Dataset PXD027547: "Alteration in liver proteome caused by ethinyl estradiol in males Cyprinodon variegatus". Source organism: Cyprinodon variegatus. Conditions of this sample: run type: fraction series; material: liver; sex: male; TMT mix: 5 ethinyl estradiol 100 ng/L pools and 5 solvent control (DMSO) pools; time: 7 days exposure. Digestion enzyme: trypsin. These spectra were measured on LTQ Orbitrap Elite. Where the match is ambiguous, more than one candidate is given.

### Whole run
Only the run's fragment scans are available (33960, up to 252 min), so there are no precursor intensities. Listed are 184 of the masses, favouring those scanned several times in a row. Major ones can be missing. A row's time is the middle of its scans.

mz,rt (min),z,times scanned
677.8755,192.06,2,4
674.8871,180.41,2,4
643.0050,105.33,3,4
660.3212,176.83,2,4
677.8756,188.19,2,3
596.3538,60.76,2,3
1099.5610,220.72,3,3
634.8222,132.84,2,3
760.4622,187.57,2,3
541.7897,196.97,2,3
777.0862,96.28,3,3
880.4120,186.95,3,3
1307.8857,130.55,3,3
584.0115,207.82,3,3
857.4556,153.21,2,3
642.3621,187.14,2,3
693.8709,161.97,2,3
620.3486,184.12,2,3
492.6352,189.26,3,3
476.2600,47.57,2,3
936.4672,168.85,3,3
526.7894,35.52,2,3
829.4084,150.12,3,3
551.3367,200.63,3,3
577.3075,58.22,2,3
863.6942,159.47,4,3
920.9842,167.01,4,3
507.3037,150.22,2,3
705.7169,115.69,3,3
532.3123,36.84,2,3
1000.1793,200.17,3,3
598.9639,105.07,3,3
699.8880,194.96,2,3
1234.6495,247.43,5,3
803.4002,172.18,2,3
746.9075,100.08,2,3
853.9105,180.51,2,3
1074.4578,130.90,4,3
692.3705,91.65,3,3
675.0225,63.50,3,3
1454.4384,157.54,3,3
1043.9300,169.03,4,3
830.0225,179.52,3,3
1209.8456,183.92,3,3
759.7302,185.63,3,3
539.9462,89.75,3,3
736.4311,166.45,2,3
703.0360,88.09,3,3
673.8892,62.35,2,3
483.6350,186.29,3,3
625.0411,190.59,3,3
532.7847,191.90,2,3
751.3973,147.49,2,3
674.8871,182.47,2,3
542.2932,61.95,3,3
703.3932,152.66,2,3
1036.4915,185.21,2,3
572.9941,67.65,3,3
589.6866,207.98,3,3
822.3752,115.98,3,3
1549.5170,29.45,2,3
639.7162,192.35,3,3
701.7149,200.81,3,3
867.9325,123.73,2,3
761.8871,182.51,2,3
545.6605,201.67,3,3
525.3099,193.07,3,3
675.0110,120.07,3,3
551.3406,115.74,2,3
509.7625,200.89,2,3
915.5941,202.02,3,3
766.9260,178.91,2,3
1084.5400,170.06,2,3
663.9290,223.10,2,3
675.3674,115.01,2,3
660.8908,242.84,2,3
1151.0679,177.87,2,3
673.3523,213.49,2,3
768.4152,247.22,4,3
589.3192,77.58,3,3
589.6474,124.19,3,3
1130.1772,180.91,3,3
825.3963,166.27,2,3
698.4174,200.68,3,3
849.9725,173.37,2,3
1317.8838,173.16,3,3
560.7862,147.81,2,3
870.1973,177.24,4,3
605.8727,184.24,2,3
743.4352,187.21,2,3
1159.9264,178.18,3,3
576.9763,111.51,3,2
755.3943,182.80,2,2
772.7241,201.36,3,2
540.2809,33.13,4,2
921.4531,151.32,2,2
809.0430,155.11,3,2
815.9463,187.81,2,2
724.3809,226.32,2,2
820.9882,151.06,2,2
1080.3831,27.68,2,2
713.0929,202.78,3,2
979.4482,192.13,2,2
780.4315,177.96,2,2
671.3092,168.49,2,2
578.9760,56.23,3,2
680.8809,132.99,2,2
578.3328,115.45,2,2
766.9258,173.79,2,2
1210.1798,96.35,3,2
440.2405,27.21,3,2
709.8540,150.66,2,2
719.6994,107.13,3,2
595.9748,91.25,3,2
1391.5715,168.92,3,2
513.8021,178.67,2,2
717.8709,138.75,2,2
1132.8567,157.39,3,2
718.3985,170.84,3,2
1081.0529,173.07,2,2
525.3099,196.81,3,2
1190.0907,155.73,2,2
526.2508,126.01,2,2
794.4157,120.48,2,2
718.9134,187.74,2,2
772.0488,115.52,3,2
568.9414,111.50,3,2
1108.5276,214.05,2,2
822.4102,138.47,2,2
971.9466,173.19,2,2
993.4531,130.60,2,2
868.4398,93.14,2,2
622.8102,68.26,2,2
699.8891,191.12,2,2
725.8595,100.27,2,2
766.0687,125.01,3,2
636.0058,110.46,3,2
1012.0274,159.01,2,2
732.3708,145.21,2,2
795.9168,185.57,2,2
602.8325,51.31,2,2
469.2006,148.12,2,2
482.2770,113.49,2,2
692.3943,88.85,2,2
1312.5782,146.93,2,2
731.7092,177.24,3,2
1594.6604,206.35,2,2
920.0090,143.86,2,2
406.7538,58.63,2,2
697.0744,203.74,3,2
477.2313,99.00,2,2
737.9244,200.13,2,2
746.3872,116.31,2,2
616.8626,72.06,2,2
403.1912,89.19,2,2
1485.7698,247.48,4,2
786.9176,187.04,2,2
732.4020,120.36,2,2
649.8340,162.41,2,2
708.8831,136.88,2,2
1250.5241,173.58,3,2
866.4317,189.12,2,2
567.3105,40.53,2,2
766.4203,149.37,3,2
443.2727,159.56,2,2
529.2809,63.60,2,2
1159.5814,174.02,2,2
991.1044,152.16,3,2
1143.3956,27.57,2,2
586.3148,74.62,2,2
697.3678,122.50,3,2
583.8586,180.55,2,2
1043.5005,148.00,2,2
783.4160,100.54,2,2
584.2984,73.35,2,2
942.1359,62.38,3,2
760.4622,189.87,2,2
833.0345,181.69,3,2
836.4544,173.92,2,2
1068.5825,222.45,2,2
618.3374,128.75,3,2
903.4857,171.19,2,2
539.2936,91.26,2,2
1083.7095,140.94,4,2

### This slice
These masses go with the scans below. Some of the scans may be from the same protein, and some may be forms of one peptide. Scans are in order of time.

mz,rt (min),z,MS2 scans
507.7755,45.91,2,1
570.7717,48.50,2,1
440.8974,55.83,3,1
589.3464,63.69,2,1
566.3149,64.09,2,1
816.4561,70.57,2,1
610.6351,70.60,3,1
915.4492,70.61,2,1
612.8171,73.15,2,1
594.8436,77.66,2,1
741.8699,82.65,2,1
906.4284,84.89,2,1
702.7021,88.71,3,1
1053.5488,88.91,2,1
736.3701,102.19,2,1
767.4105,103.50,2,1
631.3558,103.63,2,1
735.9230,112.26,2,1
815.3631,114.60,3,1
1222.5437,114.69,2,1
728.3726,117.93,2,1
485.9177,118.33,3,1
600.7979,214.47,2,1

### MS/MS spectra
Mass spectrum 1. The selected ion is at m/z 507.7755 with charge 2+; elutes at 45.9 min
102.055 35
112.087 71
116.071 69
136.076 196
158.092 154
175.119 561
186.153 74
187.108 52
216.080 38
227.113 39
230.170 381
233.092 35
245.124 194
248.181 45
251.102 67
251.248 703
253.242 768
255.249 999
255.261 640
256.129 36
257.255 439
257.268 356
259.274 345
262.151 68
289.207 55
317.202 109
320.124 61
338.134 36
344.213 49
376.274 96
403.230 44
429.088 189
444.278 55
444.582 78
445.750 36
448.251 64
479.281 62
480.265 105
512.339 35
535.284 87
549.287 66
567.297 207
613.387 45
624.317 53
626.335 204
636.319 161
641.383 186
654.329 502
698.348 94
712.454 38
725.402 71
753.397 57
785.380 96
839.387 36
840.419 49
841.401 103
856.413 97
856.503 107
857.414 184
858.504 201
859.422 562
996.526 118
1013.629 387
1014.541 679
Peak labels: imm R-NH3 = 112.087, imm Y = 136.076, y1-NH3 = 158.092, y1 = 175.119, intact tag = 230.170, y2-NH3 = 245.124, y2 = 262.151, a1 = 289.207, b1 = 317.202, int. YSS-H2O = 320.124, int. YSS = 338.134, y4 = 448.251, b2 = 480.265, y5 = 535.284, b3-H2O = 549.287, b3 = 567.297, a4 = 626.335, b4-H2O = 636.319, b4 = 654.329, y6 = 698.348, a5 = 725.402, b5 = 753.397, prec = 1014.541
Putative peptide: [TMT6plex]-SYSSVSR
ID confidence: 99%

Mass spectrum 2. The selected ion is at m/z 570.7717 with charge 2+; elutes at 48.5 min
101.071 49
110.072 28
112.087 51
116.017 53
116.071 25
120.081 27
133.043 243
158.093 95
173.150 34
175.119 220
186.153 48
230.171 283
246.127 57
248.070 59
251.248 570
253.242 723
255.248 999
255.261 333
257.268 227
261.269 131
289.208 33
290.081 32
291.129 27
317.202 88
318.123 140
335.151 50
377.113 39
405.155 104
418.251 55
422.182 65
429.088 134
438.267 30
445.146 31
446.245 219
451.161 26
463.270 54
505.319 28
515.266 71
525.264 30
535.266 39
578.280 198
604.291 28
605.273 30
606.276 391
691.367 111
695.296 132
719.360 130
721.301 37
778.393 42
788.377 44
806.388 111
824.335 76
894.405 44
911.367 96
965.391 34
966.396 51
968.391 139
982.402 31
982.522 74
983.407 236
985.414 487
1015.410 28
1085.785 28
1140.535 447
Peak labels: imm R-NH3 = 112.087, imm C(cam) = 133.043, y1-NH3 = 158.093, y1 = 175.119, intact tag = 230.171, a1 = 289.208, b1 = 317.202, y2-NH3 = 318.123, y2 = 335.151, y3-NH3 = 405.155, a2 = 418.251, y3 = 422.182, b2 = 446.245, y4 = 535.266, a3 = 578.280, b3 = 606.276, a4 = 691.367, y5 = 695.296, b4 = 719.360, a5 = 778.393, b5-H2O = 788.377, b5 = 806.388, y6 = 824.335, prec = 1140.535
Putative peptide: [TMT6plex]-SEC[Carbamidomethyl]LSC[Carbamidomethyl]R
ID confidence: 99%

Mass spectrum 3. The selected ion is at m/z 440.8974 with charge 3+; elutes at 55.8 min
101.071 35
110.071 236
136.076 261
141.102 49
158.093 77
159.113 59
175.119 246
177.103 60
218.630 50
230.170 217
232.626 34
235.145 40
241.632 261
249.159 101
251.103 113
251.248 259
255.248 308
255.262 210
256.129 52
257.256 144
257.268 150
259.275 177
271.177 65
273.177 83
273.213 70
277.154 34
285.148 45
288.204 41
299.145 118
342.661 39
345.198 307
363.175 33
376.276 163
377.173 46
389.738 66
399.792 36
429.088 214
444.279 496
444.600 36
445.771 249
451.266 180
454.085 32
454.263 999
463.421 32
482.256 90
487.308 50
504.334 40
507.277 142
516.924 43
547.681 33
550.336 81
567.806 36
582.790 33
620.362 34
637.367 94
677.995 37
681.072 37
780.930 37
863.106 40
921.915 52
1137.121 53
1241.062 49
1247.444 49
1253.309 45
Peak labels: imm H = 110.071, imm Y = 136.076, y1-NH3 = 158.093, y1 = 175.119, intact tag = 230.170, b2-H2O 2+ = 232.626, b2 2+ = 241.632, int. YL-CO = 249.159, y2-NH3 = 271.177, int. YL = 277.154, y2 = 288.204, b3 2+ = 299.145, b4 2+ = 342.661, b1 = 345.198, b5-H2O 2+ = 377.173, y3 = 451.266, a2 = 454.263, b2 = 482.256, y4 = 550.336, y5 = 637.367
Putative peptide: [TMT6plex]-DHDSSVYLR
ID confidence: 99%

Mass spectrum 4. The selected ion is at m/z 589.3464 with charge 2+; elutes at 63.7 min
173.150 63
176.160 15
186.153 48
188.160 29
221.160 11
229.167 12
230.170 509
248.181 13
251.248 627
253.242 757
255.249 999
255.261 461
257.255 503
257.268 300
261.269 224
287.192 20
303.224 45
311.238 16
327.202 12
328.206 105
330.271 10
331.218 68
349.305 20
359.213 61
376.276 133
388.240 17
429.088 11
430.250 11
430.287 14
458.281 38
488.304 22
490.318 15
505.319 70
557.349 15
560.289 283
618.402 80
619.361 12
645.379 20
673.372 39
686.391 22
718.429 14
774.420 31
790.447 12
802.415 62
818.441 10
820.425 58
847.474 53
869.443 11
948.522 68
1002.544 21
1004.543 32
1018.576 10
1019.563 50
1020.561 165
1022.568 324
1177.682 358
Peak labels: intact tag = 230.170, a1 = 303.224, b1 = 331.218, y1 = 376.276, b2 = 388.240, y2 = 505.319, b4 = 560.289, y3 = 618.402, a5 = 645.379, b5 = 673.372, a6 = 774.420, y5 = 790.447, b6 = 802.415, y6 = 847.474, prec = 1177.682
Putative peptide: [TMT6plex]-TGGDIEK[TMT6plex]
ID confidence: 50%

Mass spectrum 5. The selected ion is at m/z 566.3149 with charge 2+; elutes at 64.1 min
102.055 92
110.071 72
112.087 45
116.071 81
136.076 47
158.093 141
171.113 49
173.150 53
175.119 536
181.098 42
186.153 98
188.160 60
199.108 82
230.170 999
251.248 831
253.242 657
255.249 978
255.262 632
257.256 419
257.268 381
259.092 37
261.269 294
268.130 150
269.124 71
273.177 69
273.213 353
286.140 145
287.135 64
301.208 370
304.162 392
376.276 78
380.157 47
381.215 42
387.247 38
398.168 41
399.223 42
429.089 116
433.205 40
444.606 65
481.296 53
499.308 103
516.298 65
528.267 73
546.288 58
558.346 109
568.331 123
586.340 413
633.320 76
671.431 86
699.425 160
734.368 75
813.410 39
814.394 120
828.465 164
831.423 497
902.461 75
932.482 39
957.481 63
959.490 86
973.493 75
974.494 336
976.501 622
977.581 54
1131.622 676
Peak labels: imm E = 102.055, imm R-NH3 = 112.087, y1-NH3 = 158.093, y1 = 175.119, intact tag = 230.170, int. PTS-H2O = 268.130, a1 = 273.213, int. PTS = 286.140, y2-NH3 = 287.135, b1 = 301.208, y2 = 304.162, int. PTSL = 399.223, y3 = 433.205, b3-H2O = 481.296, b3 = 499.308, int. PTSLE = 528.267, y4 = 546.288, a4 = 558.346, b4-H2O = 568.331, b4 = 586.340, y5 = 633.320, a5 = 671.431, b5 = 699.425, y6 = 734.368, y7-H2O = 813.410, y7-NH3 = 814.394, b6 = 828.465, y7 = 831.423, prec = 1131.622
Putative peptide: [TMT6plex]-APTSLEER
ID confidence: 99%

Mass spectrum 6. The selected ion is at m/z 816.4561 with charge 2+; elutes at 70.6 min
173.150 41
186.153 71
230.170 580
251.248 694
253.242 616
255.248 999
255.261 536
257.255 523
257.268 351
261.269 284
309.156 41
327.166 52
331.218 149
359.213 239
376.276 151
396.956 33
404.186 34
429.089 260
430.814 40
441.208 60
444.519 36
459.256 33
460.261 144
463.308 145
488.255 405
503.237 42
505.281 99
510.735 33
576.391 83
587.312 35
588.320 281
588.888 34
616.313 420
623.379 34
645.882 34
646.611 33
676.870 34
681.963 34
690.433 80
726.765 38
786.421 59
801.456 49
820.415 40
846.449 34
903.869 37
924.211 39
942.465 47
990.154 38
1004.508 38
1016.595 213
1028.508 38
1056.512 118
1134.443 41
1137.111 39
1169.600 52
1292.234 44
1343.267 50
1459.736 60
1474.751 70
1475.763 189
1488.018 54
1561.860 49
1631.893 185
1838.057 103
Peak labels: intact tag = 230.170, int. QPT-H2O = 309.156, int. QPT = 327.166, a1 = 331.218, b1 = 359.213, y1 = 376.276, int. PTQN = 441.208, a2 = 460.261, y2 = 463.308, b2 = 488.255, y3 = 576.391, a3 = 588.320, b3 = 616.313, y4 = 690.433, b6 = 942.465, y7 = 1016.595, b7 = 1056.512, b8 = 1169.600, prec = 1631.893
Putative peptide: [TMT6plex]-EEQPTQNLSK[TMT6plex]
ID confidence: 99%

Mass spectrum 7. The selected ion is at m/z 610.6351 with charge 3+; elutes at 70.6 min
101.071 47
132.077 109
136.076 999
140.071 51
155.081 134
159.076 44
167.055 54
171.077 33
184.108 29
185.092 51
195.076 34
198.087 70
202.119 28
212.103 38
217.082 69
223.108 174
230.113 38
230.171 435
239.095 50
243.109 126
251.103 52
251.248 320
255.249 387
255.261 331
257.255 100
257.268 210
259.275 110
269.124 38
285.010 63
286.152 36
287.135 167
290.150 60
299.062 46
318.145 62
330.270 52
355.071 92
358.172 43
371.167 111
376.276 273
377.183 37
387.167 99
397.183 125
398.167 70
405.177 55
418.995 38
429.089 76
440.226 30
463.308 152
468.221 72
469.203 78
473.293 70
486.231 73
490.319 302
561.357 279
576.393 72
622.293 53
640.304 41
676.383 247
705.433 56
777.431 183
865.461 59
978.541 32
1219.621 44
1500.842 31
Peak labels: a1 = 101.071, imm Y = 136.076, int. PG = 155.081, int. TG = 159.076, a2 = 202.119, b2-H2O = 212.103, int. TD = 217.082, int. YS-CO = 223.108, b2 = 230.113, intact tag = 230.171, int. YS = 251.103, b3-H2O = 269.124, b3 = 287.135, int. PGY = 318.145, int. TGQA = 358.172, y1 = 376.276, b4-H2O = 397.183, b4-NH3 = 398.167, int. PGYS = 405.177, b5-H2O = 468.221, b5-NH3 = 469.203, y2-NH3 = 473.293, b5 = 486.231, y2 = 490.319, y3 = 561.357, b7-H2O = 622.293, b7 = 640.304, y4 = 676.383, y5 = 777.431
Putative peptide: QTGQAPGYSYTDANK[TMT6plex]
ID confidence: 99%

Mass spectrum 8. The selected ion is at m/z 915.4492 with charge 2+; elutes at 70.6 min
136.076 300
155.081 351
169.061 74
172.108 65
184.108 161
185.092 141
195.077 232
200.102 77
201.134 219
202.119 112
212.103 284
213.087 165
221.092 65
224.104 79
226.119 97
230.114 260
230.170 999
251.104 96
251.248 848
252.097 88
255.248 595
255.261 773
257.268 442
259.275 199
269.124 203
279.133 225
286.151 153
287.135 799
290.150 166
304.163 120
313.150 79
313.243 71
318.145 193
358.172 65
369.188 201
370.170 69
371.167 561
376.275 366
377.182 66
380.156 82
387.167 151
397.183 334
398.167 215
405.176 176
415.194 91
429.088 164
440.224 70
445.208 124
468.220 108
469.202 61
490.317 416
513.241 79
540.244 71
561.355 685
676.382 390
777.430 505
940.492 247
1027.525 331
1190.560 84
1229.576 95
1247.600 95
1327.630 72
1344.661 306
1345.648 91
Same neutral mass as scan 7, in a different charge state and at about the same time. Recurring here: scan 7's b2, b3, y1, y2, y3, y4 and y5.
Peak labels: imm Y = 136.076, int. PG = 155.081, int. QA-CO = 172.108, int. QA = 200.102, a2 = 202.119, b2-H2O = 212.103, b2-NH3 = 213.087, int. GY = 221.092, int. APG = 226.119, b2 = 230.114, intact tag = 230.170, int. YS = 251.104, b3-H2O = 269.124, b3 = 287.135, int. PGY = 318.145, int. TGQA = 358.172, y1 = 376.275, b4-H2O = 397.183, b4-NH3 = 398.167, int. PGYS = 405.176, b4 = 415.194, b5-H2O = 468.220, b5-NH3 = 469.202, y2 = 490.317, y3 = 561.355, y4 = 676.382, y5 = 777.430, y6 = 940.492, y7 = 1027.525, y9 = 1247.600, y10-NH3 = 1327.630, y10 = 1344.661
Putative peptide: QTGQAPGYSYTDANK[TMT6plex]
ID confidence: 99%

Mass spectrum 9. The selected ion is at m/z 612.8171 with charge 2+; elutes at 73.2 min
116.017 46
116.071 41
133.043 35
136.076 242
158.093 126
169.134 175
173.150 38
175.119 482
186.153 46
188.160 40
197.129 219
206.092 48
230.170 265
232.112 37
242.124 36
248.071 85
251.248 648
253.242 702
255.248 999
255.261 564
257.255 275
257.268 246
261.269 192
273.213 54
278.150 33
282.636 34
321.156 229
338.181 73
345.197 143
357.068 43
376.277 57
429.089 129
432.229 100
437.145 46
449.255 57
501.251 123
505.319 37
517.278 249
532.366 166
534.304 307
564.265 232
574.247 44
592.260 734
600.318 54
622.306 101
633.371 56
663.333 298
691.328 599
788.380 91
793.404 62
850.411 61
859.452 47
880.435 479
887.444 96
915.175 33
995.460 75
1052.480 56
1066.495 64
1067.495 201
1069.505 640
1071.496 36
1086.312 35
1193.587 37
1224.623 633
Peak labels: imm C(cam) = 133.043, imm Y = 136.076, y1-NH3 = 158.093, y1 = 175.119, intact tag = 230.170, y2-NH3 = 321.156, y2 = 338.181, b1 = 345.197, b2 = 432.229, y4-NH3 = 517.278, y4 = 534.304, a3 = 564.265, b3-H2O = 574.247, b3 = 592.260, y5 = 633.371, a4 = 663.333, b4 = 691.328, b5 = 788.380, y6 = 793.404, a6 = 859.452, y7 = 880.435, b6 = 887.444, prec = 1224.623
Putative peptide: [TMT6plex]-DSC[Carbamidomethyl]VPVYR
ID confidence: 99%

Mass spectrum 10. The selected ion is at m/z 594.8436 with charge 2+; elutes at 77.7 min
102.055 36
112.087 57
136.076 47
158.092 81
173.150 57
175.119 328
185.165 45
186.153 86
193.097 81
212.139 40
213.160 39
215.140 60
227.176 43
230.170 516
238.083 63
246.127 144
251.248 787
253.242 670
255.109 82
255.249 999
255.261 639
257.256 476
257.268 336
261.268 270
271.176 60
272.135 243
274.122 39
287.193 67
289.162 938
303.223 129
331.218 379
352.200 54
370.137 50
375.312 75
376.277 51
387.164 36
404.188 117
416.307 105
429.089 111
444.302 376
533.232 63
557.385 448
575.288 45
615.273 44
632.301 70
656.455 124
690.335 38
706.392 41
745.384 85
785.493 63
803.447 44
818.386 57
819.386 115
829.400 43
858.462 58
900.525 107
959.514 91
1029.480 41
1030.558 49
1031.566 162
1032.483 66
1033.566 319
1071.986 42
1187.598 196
Peak labels: imm E = 102.055, imm R-NH3 = 112.087, y1-NH3 = 158.092, y1 = 175.119, intact tag = 230.170, y2-NH3 = 272.135, y2 = 289.162, a1 = 303.223, b1 = 331.218, y3-NH3 = 387.164, y3 = 404.188, a2 = 416.307, b2 = 444.302, y4 = 533.232, b3 = 557.385, y5-NH3 = 615.273, y5 = 632.301, b4 = 656.455, y6 = 745.384, b5 = 785.493, y7 = 858.462, b6 = 900.525
Putative peptide: [TMT6plex]-TIIVEDNR
ID confidence: 99%

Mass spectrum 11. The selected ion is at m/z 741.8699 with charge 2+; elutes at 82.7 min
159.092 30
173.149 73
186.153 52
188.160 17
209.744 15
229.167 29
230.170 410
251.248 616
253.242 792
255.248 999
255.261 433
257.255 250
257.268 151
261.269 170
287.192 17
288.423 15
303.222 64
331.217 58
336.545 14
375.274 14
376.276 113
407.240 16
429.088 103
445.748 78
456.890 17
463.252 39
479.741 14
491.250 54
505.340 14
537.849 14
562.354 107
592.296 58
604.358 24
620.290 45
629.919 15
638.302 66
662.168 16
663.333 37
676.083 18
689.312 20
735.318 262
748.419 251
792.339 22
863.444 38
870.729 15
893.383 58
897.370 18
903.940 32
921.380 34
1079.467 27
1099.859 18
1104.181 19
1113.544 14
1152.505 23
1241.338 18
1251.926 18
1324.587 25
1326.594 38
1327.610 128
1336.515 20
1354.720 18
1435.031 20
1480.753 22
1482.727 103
Peak labels: imm W = 159.092, intact tag = 230.170, a1 = 303.222, b1 = 331.217, y1 = 376.276, a2 = 463.252, b2 = 491.250, y2 = 562.354, a3 = 592.296, b3 = 620.290, b4 = 735.318, y4 = 748.419, b5 = 792.339, y5 = 863.444, a6 = 893.383, b6 = 921.380, prec = 1482.727
Putative peptide: [TMT6plex]-TC[Carbamidomethyl]EN[Deamidated]GEWK[TMT6plex]
ID confidence: 99%

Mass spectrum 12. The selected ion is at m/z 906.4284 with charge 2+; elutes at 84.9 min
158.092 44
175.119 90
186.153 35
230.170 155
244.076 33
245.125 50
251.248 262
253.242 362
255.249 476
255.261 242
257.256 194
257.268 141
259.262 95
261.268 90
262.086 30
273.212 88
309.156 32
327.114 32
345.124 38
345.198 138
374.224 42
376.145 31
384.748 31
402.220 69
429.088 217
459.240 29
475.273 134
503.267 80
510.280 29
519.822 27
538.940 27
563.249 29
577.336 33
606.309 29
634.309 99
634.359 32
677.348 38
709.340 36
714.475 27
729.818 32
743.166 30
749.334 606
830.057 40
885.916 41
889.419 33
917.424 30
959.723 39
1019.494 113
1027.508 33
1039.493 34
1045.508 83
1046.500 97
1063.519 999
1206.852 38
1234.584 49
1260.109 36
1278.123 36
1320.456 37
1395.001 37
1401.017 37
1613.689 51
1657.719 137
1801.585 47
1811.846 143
Peak labels: y1-NH3 = 158.092, y1 = 175.119, intact tag = 230.170, y2-NH3 = 245.125, b1 = 345.198, a2 = 374.224, b2 = 402.220, a3 = 475.273, b3 = 503.267, y5 = 577.336, a4 = 606.309, b4 = 634.309, b5 = 749.334, b7 = 917.424, y10-H2O = 1045.508, y10-NH3 = 1046.500, y10 = 1063.519, prec = 1811.846
Putative peptide: [TMT6plex]-DGTMDPAGTC[Carbamidomethyl]TTLSR
ID confidence: 99%

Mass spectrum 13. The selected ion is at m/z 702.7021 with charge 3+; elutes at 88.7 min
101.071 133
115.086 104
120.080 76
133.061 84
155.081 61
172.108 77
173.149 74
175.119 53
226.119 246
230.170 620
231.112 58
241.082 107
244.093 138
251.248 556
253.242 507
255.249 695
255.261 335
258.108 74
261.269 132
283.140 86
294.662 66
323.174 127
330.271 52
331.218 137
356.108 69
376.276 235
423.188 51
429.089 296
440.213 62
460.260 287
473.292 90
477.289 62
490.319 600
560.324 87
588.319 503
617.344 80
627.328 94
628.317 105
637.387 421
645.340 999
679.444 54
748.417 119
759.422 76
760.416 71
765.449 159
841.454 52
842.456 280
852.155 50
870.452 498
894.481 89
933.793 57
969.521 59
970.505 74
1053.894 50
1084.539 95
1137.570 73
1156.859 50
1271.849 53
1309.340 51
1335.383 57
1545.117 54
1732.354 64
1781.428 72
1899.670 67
Peak labels: imm Q = 101.071, imm F = 120.080, int. GP = 155.081, int. PQ = 226.119, intact tag = 230.170, int. DQ = 244.093, int. EQ = 258.108, int. QGP = 283.140, b1 = 331.218, y1 = 376.276, int. PQVD = 440.213, b2 = 460.260, y2-NH3 = 473.292, y2 = 490.319, a3 = 560.324, b3 = 588.319, a4 = 617.344, b4-H2O = 627.328, b4-NH3 = 628.317, y3 = 637.387, b4 = 645.340, y4-NH3 = 748.417, y4 = 765.449, a6 = 842.456, b6 = 870.452, y5 = 894.481, b7 = 969.521, b8 = 1084.539, y7 = 1137.570
Putative peptide: [TMT6plex]-TEQGPQVDQEQFNK[TMT6plex]
ID confidence: 99%

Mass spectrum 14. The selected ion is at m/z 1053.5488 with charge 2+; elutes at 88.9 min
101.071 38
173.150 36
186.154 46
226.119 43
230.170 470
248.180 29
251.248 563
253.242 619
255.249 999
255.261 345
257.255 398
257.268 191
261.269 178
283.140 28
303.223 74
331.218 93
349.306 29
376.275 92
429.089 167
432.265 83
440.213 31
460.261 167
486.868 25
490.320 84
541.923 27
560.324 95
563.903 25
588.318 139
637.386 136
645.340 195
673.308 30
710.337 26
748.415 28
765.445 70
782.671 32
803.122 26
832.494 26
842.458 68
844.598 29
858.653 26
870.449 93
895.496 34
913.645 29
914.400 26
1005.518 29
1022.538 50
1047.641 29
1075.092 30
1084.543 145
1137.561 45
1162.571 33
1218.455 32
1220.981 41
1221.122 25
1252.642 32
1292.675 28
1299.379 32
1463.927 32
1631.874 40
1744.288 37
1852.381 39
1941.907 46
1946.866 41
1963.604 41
The same neutral mass as scan 13, in a different charge state and at about the same time. Shared peaks include that scan's b3, b4, b6, b8, y1, y2, y3 and y4.
Peak labels: imm Q = 101.071, intact tag = 230.170, int. QGP = 283.140, a1 = 303.223, b1 = 331.218, y1 = 376.275, a2 = 432.265, int. PQVD = 440.213, b2 = 460.261, y2 = 490.320, a3 = 560.324, b3 = 588.318, y3 = 637.386, b4 = 645.340, y4-NH3 = 748.415, y4 = 765.445, a6 = 842.458, b6 = 870.449, y6-NH3 = 1005.518, y6 = 1022.538, b8 = 1084.543
Putative peptide: [TMT6plex]-TEQGPQVDQEQFNK[TMT6plex]
ID confidence: 99%

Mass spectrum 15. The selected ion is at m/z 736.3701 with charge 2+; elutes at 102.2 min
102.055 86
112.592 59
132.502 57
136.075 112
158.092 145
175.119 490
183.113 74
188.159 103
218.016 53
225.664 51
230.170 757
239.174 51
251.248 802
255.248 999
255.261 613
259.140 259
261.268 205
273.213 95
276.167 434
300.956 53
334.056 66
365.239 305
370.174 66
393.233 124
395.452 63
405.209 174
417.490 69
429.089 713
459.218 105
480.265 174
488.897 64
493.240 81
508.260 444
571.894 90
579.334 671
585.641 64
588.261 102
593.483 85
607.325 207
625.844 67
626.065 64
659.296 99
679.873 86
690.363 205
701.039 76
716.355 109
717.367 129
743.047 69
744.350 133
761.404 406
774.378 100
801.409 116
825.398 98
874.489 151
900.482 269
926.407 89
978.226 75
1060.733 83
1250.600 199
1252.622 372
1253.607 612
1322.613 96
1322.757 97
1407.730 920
Peak labels: imm E = 102.055, imm Y = 136.075, y1-NH3 = 158.092, y1 = 175.119, intact tag = 230.170, y2-NH3 = 259.140, y2 = 276.167, a1 = 365.239, b1 = 393.233, y3 = 405.209, a2 = 480.265, b2 = 508.260, a3 = 579.334, b3 = 607.325, b4-CH4SO = 690.363, b5-CH4SO = 761.404, y7-CH4SO = 801.409, b5 = 825.398, b6-CH4SO = 874.489, y8-CH4SO = 900.482
Putative peptide: [TMT6plex]-YDVM[Oxidation]ALEETR
ID confidence: 99%

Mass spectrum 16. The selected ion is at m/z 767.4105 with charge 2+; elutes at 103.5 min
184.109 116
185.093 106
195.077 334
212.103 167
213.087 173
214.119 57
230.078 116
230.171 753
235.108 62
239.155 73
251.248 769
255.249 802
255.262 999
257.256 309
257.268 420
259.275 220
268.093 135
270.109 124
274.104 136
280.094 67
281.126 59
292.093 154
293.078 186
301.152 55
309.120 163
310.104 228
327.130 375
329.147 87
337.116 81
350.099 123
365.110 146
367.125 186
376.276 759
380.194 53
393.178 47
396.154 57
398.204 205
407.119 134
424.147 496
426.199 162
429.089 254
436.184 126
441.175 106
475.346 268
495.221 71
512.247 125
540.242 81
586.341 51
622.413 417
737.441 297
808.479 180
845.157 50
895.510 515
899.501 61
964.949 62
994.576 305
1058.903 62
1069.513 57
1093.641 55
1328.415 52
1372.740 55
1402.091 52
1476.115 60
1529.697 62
Peak labels: a2 = 184.109, b2-NH3 = 195.077, b2 = 212.103, int. GGV = 214.119, int. DGG = 230.078, intact tag = 230.171, int. PDG = 270.109, int. SAD = 274.104, b3-H2O = 309.120, b3-NH3 = 310.104, b3 = 327.130, int. DGGV = 329.147, b4-NH3 = 367.125, y1 = 376.276, b5-NH3 = 424.147, int. PDGGV = 426.199, b5 = 441.175, y2 = 475.346, a6 = 512.247, b6 = 540.242, y3 = 622.413, y4 = 737.441, y5 = 808.479, y6 = 895.510, y7 = 994.576, y8 = 1093.641
Putative peptide: NPDGGVVSADFVK[TMT6plex]
ID confidence: 99%

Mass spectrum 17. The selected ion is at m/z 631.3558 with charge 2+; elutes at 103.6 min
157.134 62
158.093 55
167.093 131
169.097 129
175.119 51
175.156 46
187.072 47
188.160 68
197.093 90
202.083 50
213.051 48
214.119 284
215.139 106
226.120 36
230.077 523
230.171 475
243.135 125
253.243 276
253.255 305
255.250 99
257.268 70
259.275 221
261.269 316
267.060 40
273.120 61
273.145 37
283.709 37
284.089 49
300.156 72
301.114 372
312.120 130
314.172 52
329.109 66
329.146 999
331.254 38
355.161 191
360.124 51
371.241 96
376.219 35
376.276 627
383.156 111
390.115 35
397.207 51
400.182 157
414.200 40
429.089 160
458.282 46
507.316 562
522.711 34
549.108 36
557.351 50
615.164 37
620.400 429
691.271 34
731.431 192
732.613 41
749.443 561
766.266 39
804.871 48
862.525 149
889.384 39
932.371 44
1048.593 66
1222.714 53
Peak labels: int. DA = 187.072, b2-NH3 = 197.093, int. ND-CO = 202.083, b2 = 214.119, int. IE-CO = 215.139, int. ND = 230.077, intact tag = 230.171, int. IE = 243.135, int. DAI = 300.156, int. NDA = 301.114, b3-NH3 = 312.120, int. AIE = 314.172, b3 = 329.146, y1 = 376.276, b4-NH3 = 383.156, b4 = 400.182, int. NDAI = 414.200, y6-H2O 2+ = 458.282, y2 = 507.316, y3 = 620.400, y4-H2O = 731.431, y4 = 749.443, y5 = 862.525, y7 = 1048.593
Putative peptide: VNDAIELMK[TMT6plex]
ID confidence: 99%

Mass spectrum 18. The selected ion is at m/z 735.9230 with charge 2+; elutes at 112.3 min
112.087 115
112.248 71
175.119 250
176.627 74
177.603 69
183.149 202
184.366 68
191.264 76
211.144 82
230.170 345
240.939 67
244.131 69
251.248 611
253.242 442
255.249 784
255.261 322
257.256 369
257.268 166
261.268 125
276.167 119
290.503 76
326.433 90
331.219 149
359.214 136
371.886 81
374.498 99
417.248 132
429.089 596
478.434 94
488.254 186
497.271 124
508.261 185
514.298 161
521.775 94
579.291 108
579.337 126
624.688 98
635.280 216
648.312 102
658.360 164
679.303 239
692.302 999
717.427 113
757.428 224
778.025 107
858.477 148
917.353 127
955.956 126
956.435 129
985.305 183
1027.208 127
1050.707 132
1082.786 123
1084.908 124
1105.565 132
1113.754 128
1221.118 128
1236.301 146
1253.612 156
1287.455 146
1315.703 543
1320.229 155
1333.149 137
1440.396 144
Peak labels: imm R-NH3 = 112.087, y1 = 175.119, intact tag = 230.170, a1 = 331.219, b1 = 359.214, y3 = 417.248, b2 = 488.254, y4-NH3 = 497.271, y4 = 514.298, b4 = 658.360, b5 = 757.428, b6 = 858.477
Putative peptide: [TMT6plex]-EELGVTVPIER
ID confidence: 90%

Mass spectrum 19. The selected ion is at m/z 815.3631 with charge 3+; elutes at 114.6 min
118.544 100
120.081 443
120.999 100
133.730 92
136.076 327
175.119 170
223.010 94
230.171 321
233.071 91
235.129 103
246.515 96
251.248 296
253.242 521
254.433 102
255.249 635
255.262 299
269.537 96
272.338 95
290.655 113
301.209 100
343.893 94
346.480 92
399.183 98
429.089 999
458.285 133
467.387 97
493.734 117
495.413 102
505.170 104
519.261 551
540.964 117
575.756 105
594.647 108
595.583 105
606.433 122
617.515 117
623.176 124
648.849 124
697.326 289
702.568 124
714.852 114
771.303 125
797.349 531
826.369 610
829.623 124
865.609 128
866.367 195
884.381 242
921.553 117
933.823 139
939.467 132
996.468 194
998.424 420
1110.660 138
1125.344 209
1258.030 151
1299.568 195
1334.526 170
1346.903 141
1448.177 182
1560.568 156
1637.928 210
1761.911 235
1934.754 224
Peak labels: imm F = 120.081, imm Y = 136.076, y1 = 175.119, intact tag = 230.171, b3 = 519.261, y7 = 697.326, b5 = 797.349, y8 = 826.369, b6-H2O = 866.367, b6 = 884.381, y10 = 996.468, b7 = 998.424, y13 = 1299.568
Putative peptide: [TMT6plex]-SSDYDSNFDTSGLESSYAGGR
ID confidence: 99%

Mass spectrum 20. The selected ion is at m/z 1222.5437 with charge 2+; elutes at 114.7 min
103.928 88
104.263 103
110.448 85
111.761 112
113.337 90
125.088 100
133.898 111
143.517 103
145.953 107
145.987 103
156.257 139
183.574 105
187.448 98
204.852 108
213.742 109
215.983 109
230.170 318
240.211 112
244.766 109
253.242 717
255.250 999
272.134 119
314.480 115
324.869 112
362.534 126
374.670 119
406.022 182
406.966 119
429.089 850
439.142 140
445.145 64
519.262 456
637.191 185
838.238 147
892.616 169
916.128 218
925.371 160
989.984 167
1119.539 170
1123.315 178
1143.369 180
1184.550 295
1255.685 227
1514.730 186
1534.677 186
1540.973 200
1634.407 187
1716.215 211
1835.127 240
Peak labels: intact tag = 230.170, y3-NH3 = 272.134, b3 = 519.262, y12 = 1184.550
Putative peptide: [TMT6plex]-SSDYDSNFDTSGLESSYAGGR
ID confidence: 60%

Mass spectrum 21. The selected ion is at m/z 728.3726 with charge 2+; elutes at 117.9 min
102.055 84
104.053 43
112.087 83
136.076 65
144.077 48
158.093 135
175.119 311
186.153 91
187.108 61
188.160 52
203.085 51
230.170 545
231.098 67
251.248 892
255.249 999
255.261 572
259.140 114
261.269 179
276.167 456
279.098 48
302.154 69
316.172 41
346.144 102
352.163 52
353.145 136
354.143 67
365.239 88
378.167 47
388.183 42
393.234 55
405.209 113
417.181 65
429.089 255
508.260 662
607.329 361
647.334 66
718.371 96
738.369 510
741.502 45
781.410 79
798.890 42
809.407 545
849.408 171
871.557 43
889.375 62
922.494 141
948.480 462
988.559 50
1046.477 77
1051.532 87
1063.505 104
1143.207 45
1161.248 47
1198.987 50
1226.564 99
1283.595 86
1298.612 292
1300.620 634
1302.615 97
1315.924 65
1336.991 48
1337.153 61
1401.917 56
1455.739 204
Against scan 15, this peptide measures about 15.99 Da lighter. Shared peaks include that scan's b1, b2, b3, y1, y2 and y3. Shifted by that mass: scan 15's b5 to 809.407.
Peak labels: imm E = 102.055, imm M = 104.053, imm R-NH3 = 112.087, imm Y = 136.076, y1-NH3 = 158.093, y1 = 175.119, int. MA = 203.085, intact tag = 230.170, int. ET = 231.098, y2-NH3 = 259.140, y2 = 276.167, int. VMA = 302.154, int. MAL = 316.172, int. DVM = 346.144, a1 = 365.239, y3-NH3 = 388.183, b1 = 393.234, y3 = 405.209, int. DVMA = 417.181, b2 = 508.260, b3 = 607.329, y5 = 647.334, y6 = 718.371, b4 = 738.369, a5 = 781.410, b5 = 809.407, y7 = 849.408, b6 = 922.494, y8 = 948.480, y9-NH3 = 1046.477, b7 = 1051.532, y9 = 1063.505, prec = 1455.739
Putative peptide: [TMT6plex]-YDVMALEETR
ID confidence: 99%

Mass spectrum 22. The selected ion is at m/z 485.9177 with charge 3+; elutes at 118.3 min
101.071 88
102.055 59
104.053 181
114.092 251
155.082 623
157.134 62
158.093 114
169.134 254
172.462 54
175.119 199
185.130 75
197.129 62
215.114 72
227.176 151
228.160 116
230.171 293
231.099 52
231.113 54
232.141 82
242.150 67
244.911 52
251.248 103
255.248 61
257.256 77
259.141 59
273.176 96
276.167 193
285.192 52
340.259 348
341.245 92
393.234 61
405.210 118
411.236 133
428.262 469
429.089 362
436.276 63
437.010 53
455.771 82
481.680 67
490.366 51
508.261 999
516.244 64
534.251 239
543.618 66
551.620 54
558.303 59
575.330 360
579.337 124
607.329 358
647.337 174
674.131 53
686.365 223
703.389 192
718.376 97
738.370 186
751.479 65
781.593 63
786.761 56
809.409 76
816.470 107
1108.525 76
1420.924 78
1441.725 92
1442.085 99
Same neutral mass as scan 21, at another charge and at about the same time. Recurring here: that scan's b3, b4, b5, y1, y2, y3, y5 and y6.
Peak labels: imm E = 102.055, imm M = 104.053, y1-NH3 = 158.093, y1 = 175.119, intact tag = 230.171, y2-NH3 = 259.141, y2 = 276.167, b1 = 393.234, y3 = 405.210, b2 = 508.261, y4-H2O = 516.244, y4 = 534.251, a3 = 579.337, b3 = 607.329, y5 = 647.337, y6 = 718.376, b4 = 738.370, b5 = 809.409
Putative peptide: [TMT6plex]-YDVMALEETR
ID confidence: 99%

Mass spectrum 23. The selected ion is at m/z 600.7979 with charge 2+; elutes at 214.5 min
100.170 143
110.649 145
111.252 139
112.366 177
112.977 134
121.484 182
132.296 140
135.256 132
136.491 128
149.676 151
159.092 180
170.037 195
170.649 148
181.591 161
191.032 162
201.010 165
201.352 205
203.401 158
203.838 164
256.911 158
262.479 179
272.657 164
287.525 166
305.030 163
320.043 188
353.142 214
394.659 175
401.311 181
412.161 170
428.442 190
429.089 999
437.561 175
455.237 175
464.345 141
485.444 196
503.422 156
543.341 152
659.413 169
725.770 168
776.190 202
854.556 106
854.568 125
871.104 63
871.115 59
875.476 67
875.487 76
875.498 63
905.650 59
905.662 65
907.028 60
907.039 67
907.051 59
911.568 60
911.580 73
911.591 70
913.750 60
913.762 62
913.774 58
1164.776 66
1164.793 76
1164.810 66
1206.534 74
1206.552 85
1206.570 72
Peak labels: no ion series assigned
Putative peptide: no reliable match

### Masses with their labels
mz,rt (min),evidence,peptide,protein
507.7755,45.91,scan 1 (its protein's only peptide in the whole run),[TMT6plex]-SYSSVSR,C-type lectin domain family 10 member A-like (A0A3Q2CYV5) (rests on one peptide)
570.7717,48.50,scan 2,[TMT6plex]-SEC[Carbamidomethyl]LSC[Carbamidomethyl]R,"Sarcosine dehydrogenase, mitochondrial (A0A3Q2E2A2)"
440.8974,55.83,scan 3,[TMT6plex]-DHDSSVYLR,"Sarcosine dehydrogenase, mitochondrial (A0A3Q2E2A2)"
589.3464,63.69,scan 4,[TMT6plex]-TGGDIEK[TMT6plex] (uncertain),"Cytochrome c, somatic b (A0A3Q2CAD7), if the peptide is right"
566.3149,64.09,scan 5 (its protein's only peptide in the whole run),[TMT6plex]-APTSLEER,"Indoleamine 2,3-dioxygenase 1 (A0A3Q2CRU4) (rests on one peptide)"
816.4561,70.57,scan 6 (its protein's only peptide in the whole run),[TMT6plex]-EEQPTQNLSK[TMT6plex],Proteasome activator subunit 4a (A0A3Q2CMG1) (rests on one peptide)
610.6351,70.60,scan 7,QTGQAPGYSYTDANK[TMT6plex],"Cytochrome c, somatic b (A0A3Q2CAD7)"
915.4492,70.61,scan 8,QTGQAPGYSYTDANK[TMT6plex],"Cytochrome c, somatic b (A0A3Q2CAD7)"
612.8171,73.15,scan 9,[TMT6plex]-DSC[Carbamidomethyl]VPVYR,"Sarcosine dehydrogenase, mitochondrial (A0A3Q2E2A2)"
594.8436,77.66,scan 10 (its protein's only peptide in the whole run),[TMT6plex]-TIIVEDNR,Mitochondrial import inner membrane translocase subunit Tim21 (A0A3Q2DVZ9) (rests on one peptide)
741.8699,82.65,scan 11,[TMT6plex]-TC[Carbamidomethyl]EN[Deamidated]GEWK[TMT6plex],Complement factor H-related protein 5-like (A0A3Q2EAN1)
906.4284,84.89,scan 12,[TMT6plex]-DGTMDPAGTC[Carbamidomethyl]TTLSR,"Sarcosine dehydrogenase, mitochondrial (A0A3Q2E2A2)"
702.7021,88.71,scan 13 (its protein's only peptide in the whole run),[TMT6plex]-TEQGPQVDQEQFNK[TMT6plex],aldehyde dehydrogenase (NAD(+)) (A0A3Q2D3U8) (rests on one peptide)
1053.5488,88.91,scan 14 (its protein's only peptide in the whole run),[TMT6plex]-TEQGPQVDQEQFNK[TMT6plex],aldehyde dehydrogenase (NAD(+)) (A0A3Q2D3U8) (rests on one peptide)
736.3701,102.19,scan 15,[TMT6plex]-YDVM[Oxidation]ALEETR,Alcohol dehydrogenase 1 (A0A3Q2D7Y6)
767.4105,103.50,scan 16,NPDGGVVSADFVK[TMT6plex],"Sarcosine dehydrogenase, mitochondrial (A0A3Q2E2A2)"
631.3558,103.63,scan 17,VNDAIELMK[TMT6plex],Alcohol dehydrogenase 1 (A0A3Q2D7Y6)
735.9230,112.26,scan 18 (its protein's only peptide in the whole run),[TMT6plex]-EELGVTVPIER,Nudix hydrolase 8 (A0A3Q2D5L6) (rests on one peptide)
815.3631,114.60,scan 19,[TMT6plex]-SSDYDSNFDTSGLESSYAGGR,a variant or close relative of Complement factor H-related protein 5-like (A0A3Q2EAN1)
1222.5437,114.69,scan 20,[TMT6plex]-SSDYDSNFDTSGLESSYAGGR (uncertain),"a variant or close relative of Complement factor H-related protein 5-like (A0A3Q2EAN1), if the peptide is right"
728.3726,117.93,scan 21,[TMT6plex]-YDVMALEETR,Alcohol dehydrogenase 1 (A0A3Q2D7Y6)
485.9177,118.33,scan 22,[TMT6plex]-YDVMALEETR,Alcohol dehydrogenase 1 (A0A3Q2D7Y6)
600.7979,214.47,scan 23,unlabelled,-

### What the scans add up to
- Scans 2, 3, 9, 12 and 16: 5 peptides of Sarcosine dehydrogenase, mitochondrial (A0A3Q2E2A2). These scans cover residues 205-219, 309-317, 556-562, 745-752 and 875-887 of its 922 residues.
- Scans 11 and 19: 2 peptides of Complement factor H-related protein 5-like (A0A3Q2EAN1) or of its close relatives. Scan 20 may belong here too.
- Scans 15, 17, 21 and 22: 2 peptides of Alcohol dehydrogenase 1 (A0A3Q2D7Y6). These scans cover residues 122-131 and 356-364 of its 378 residues.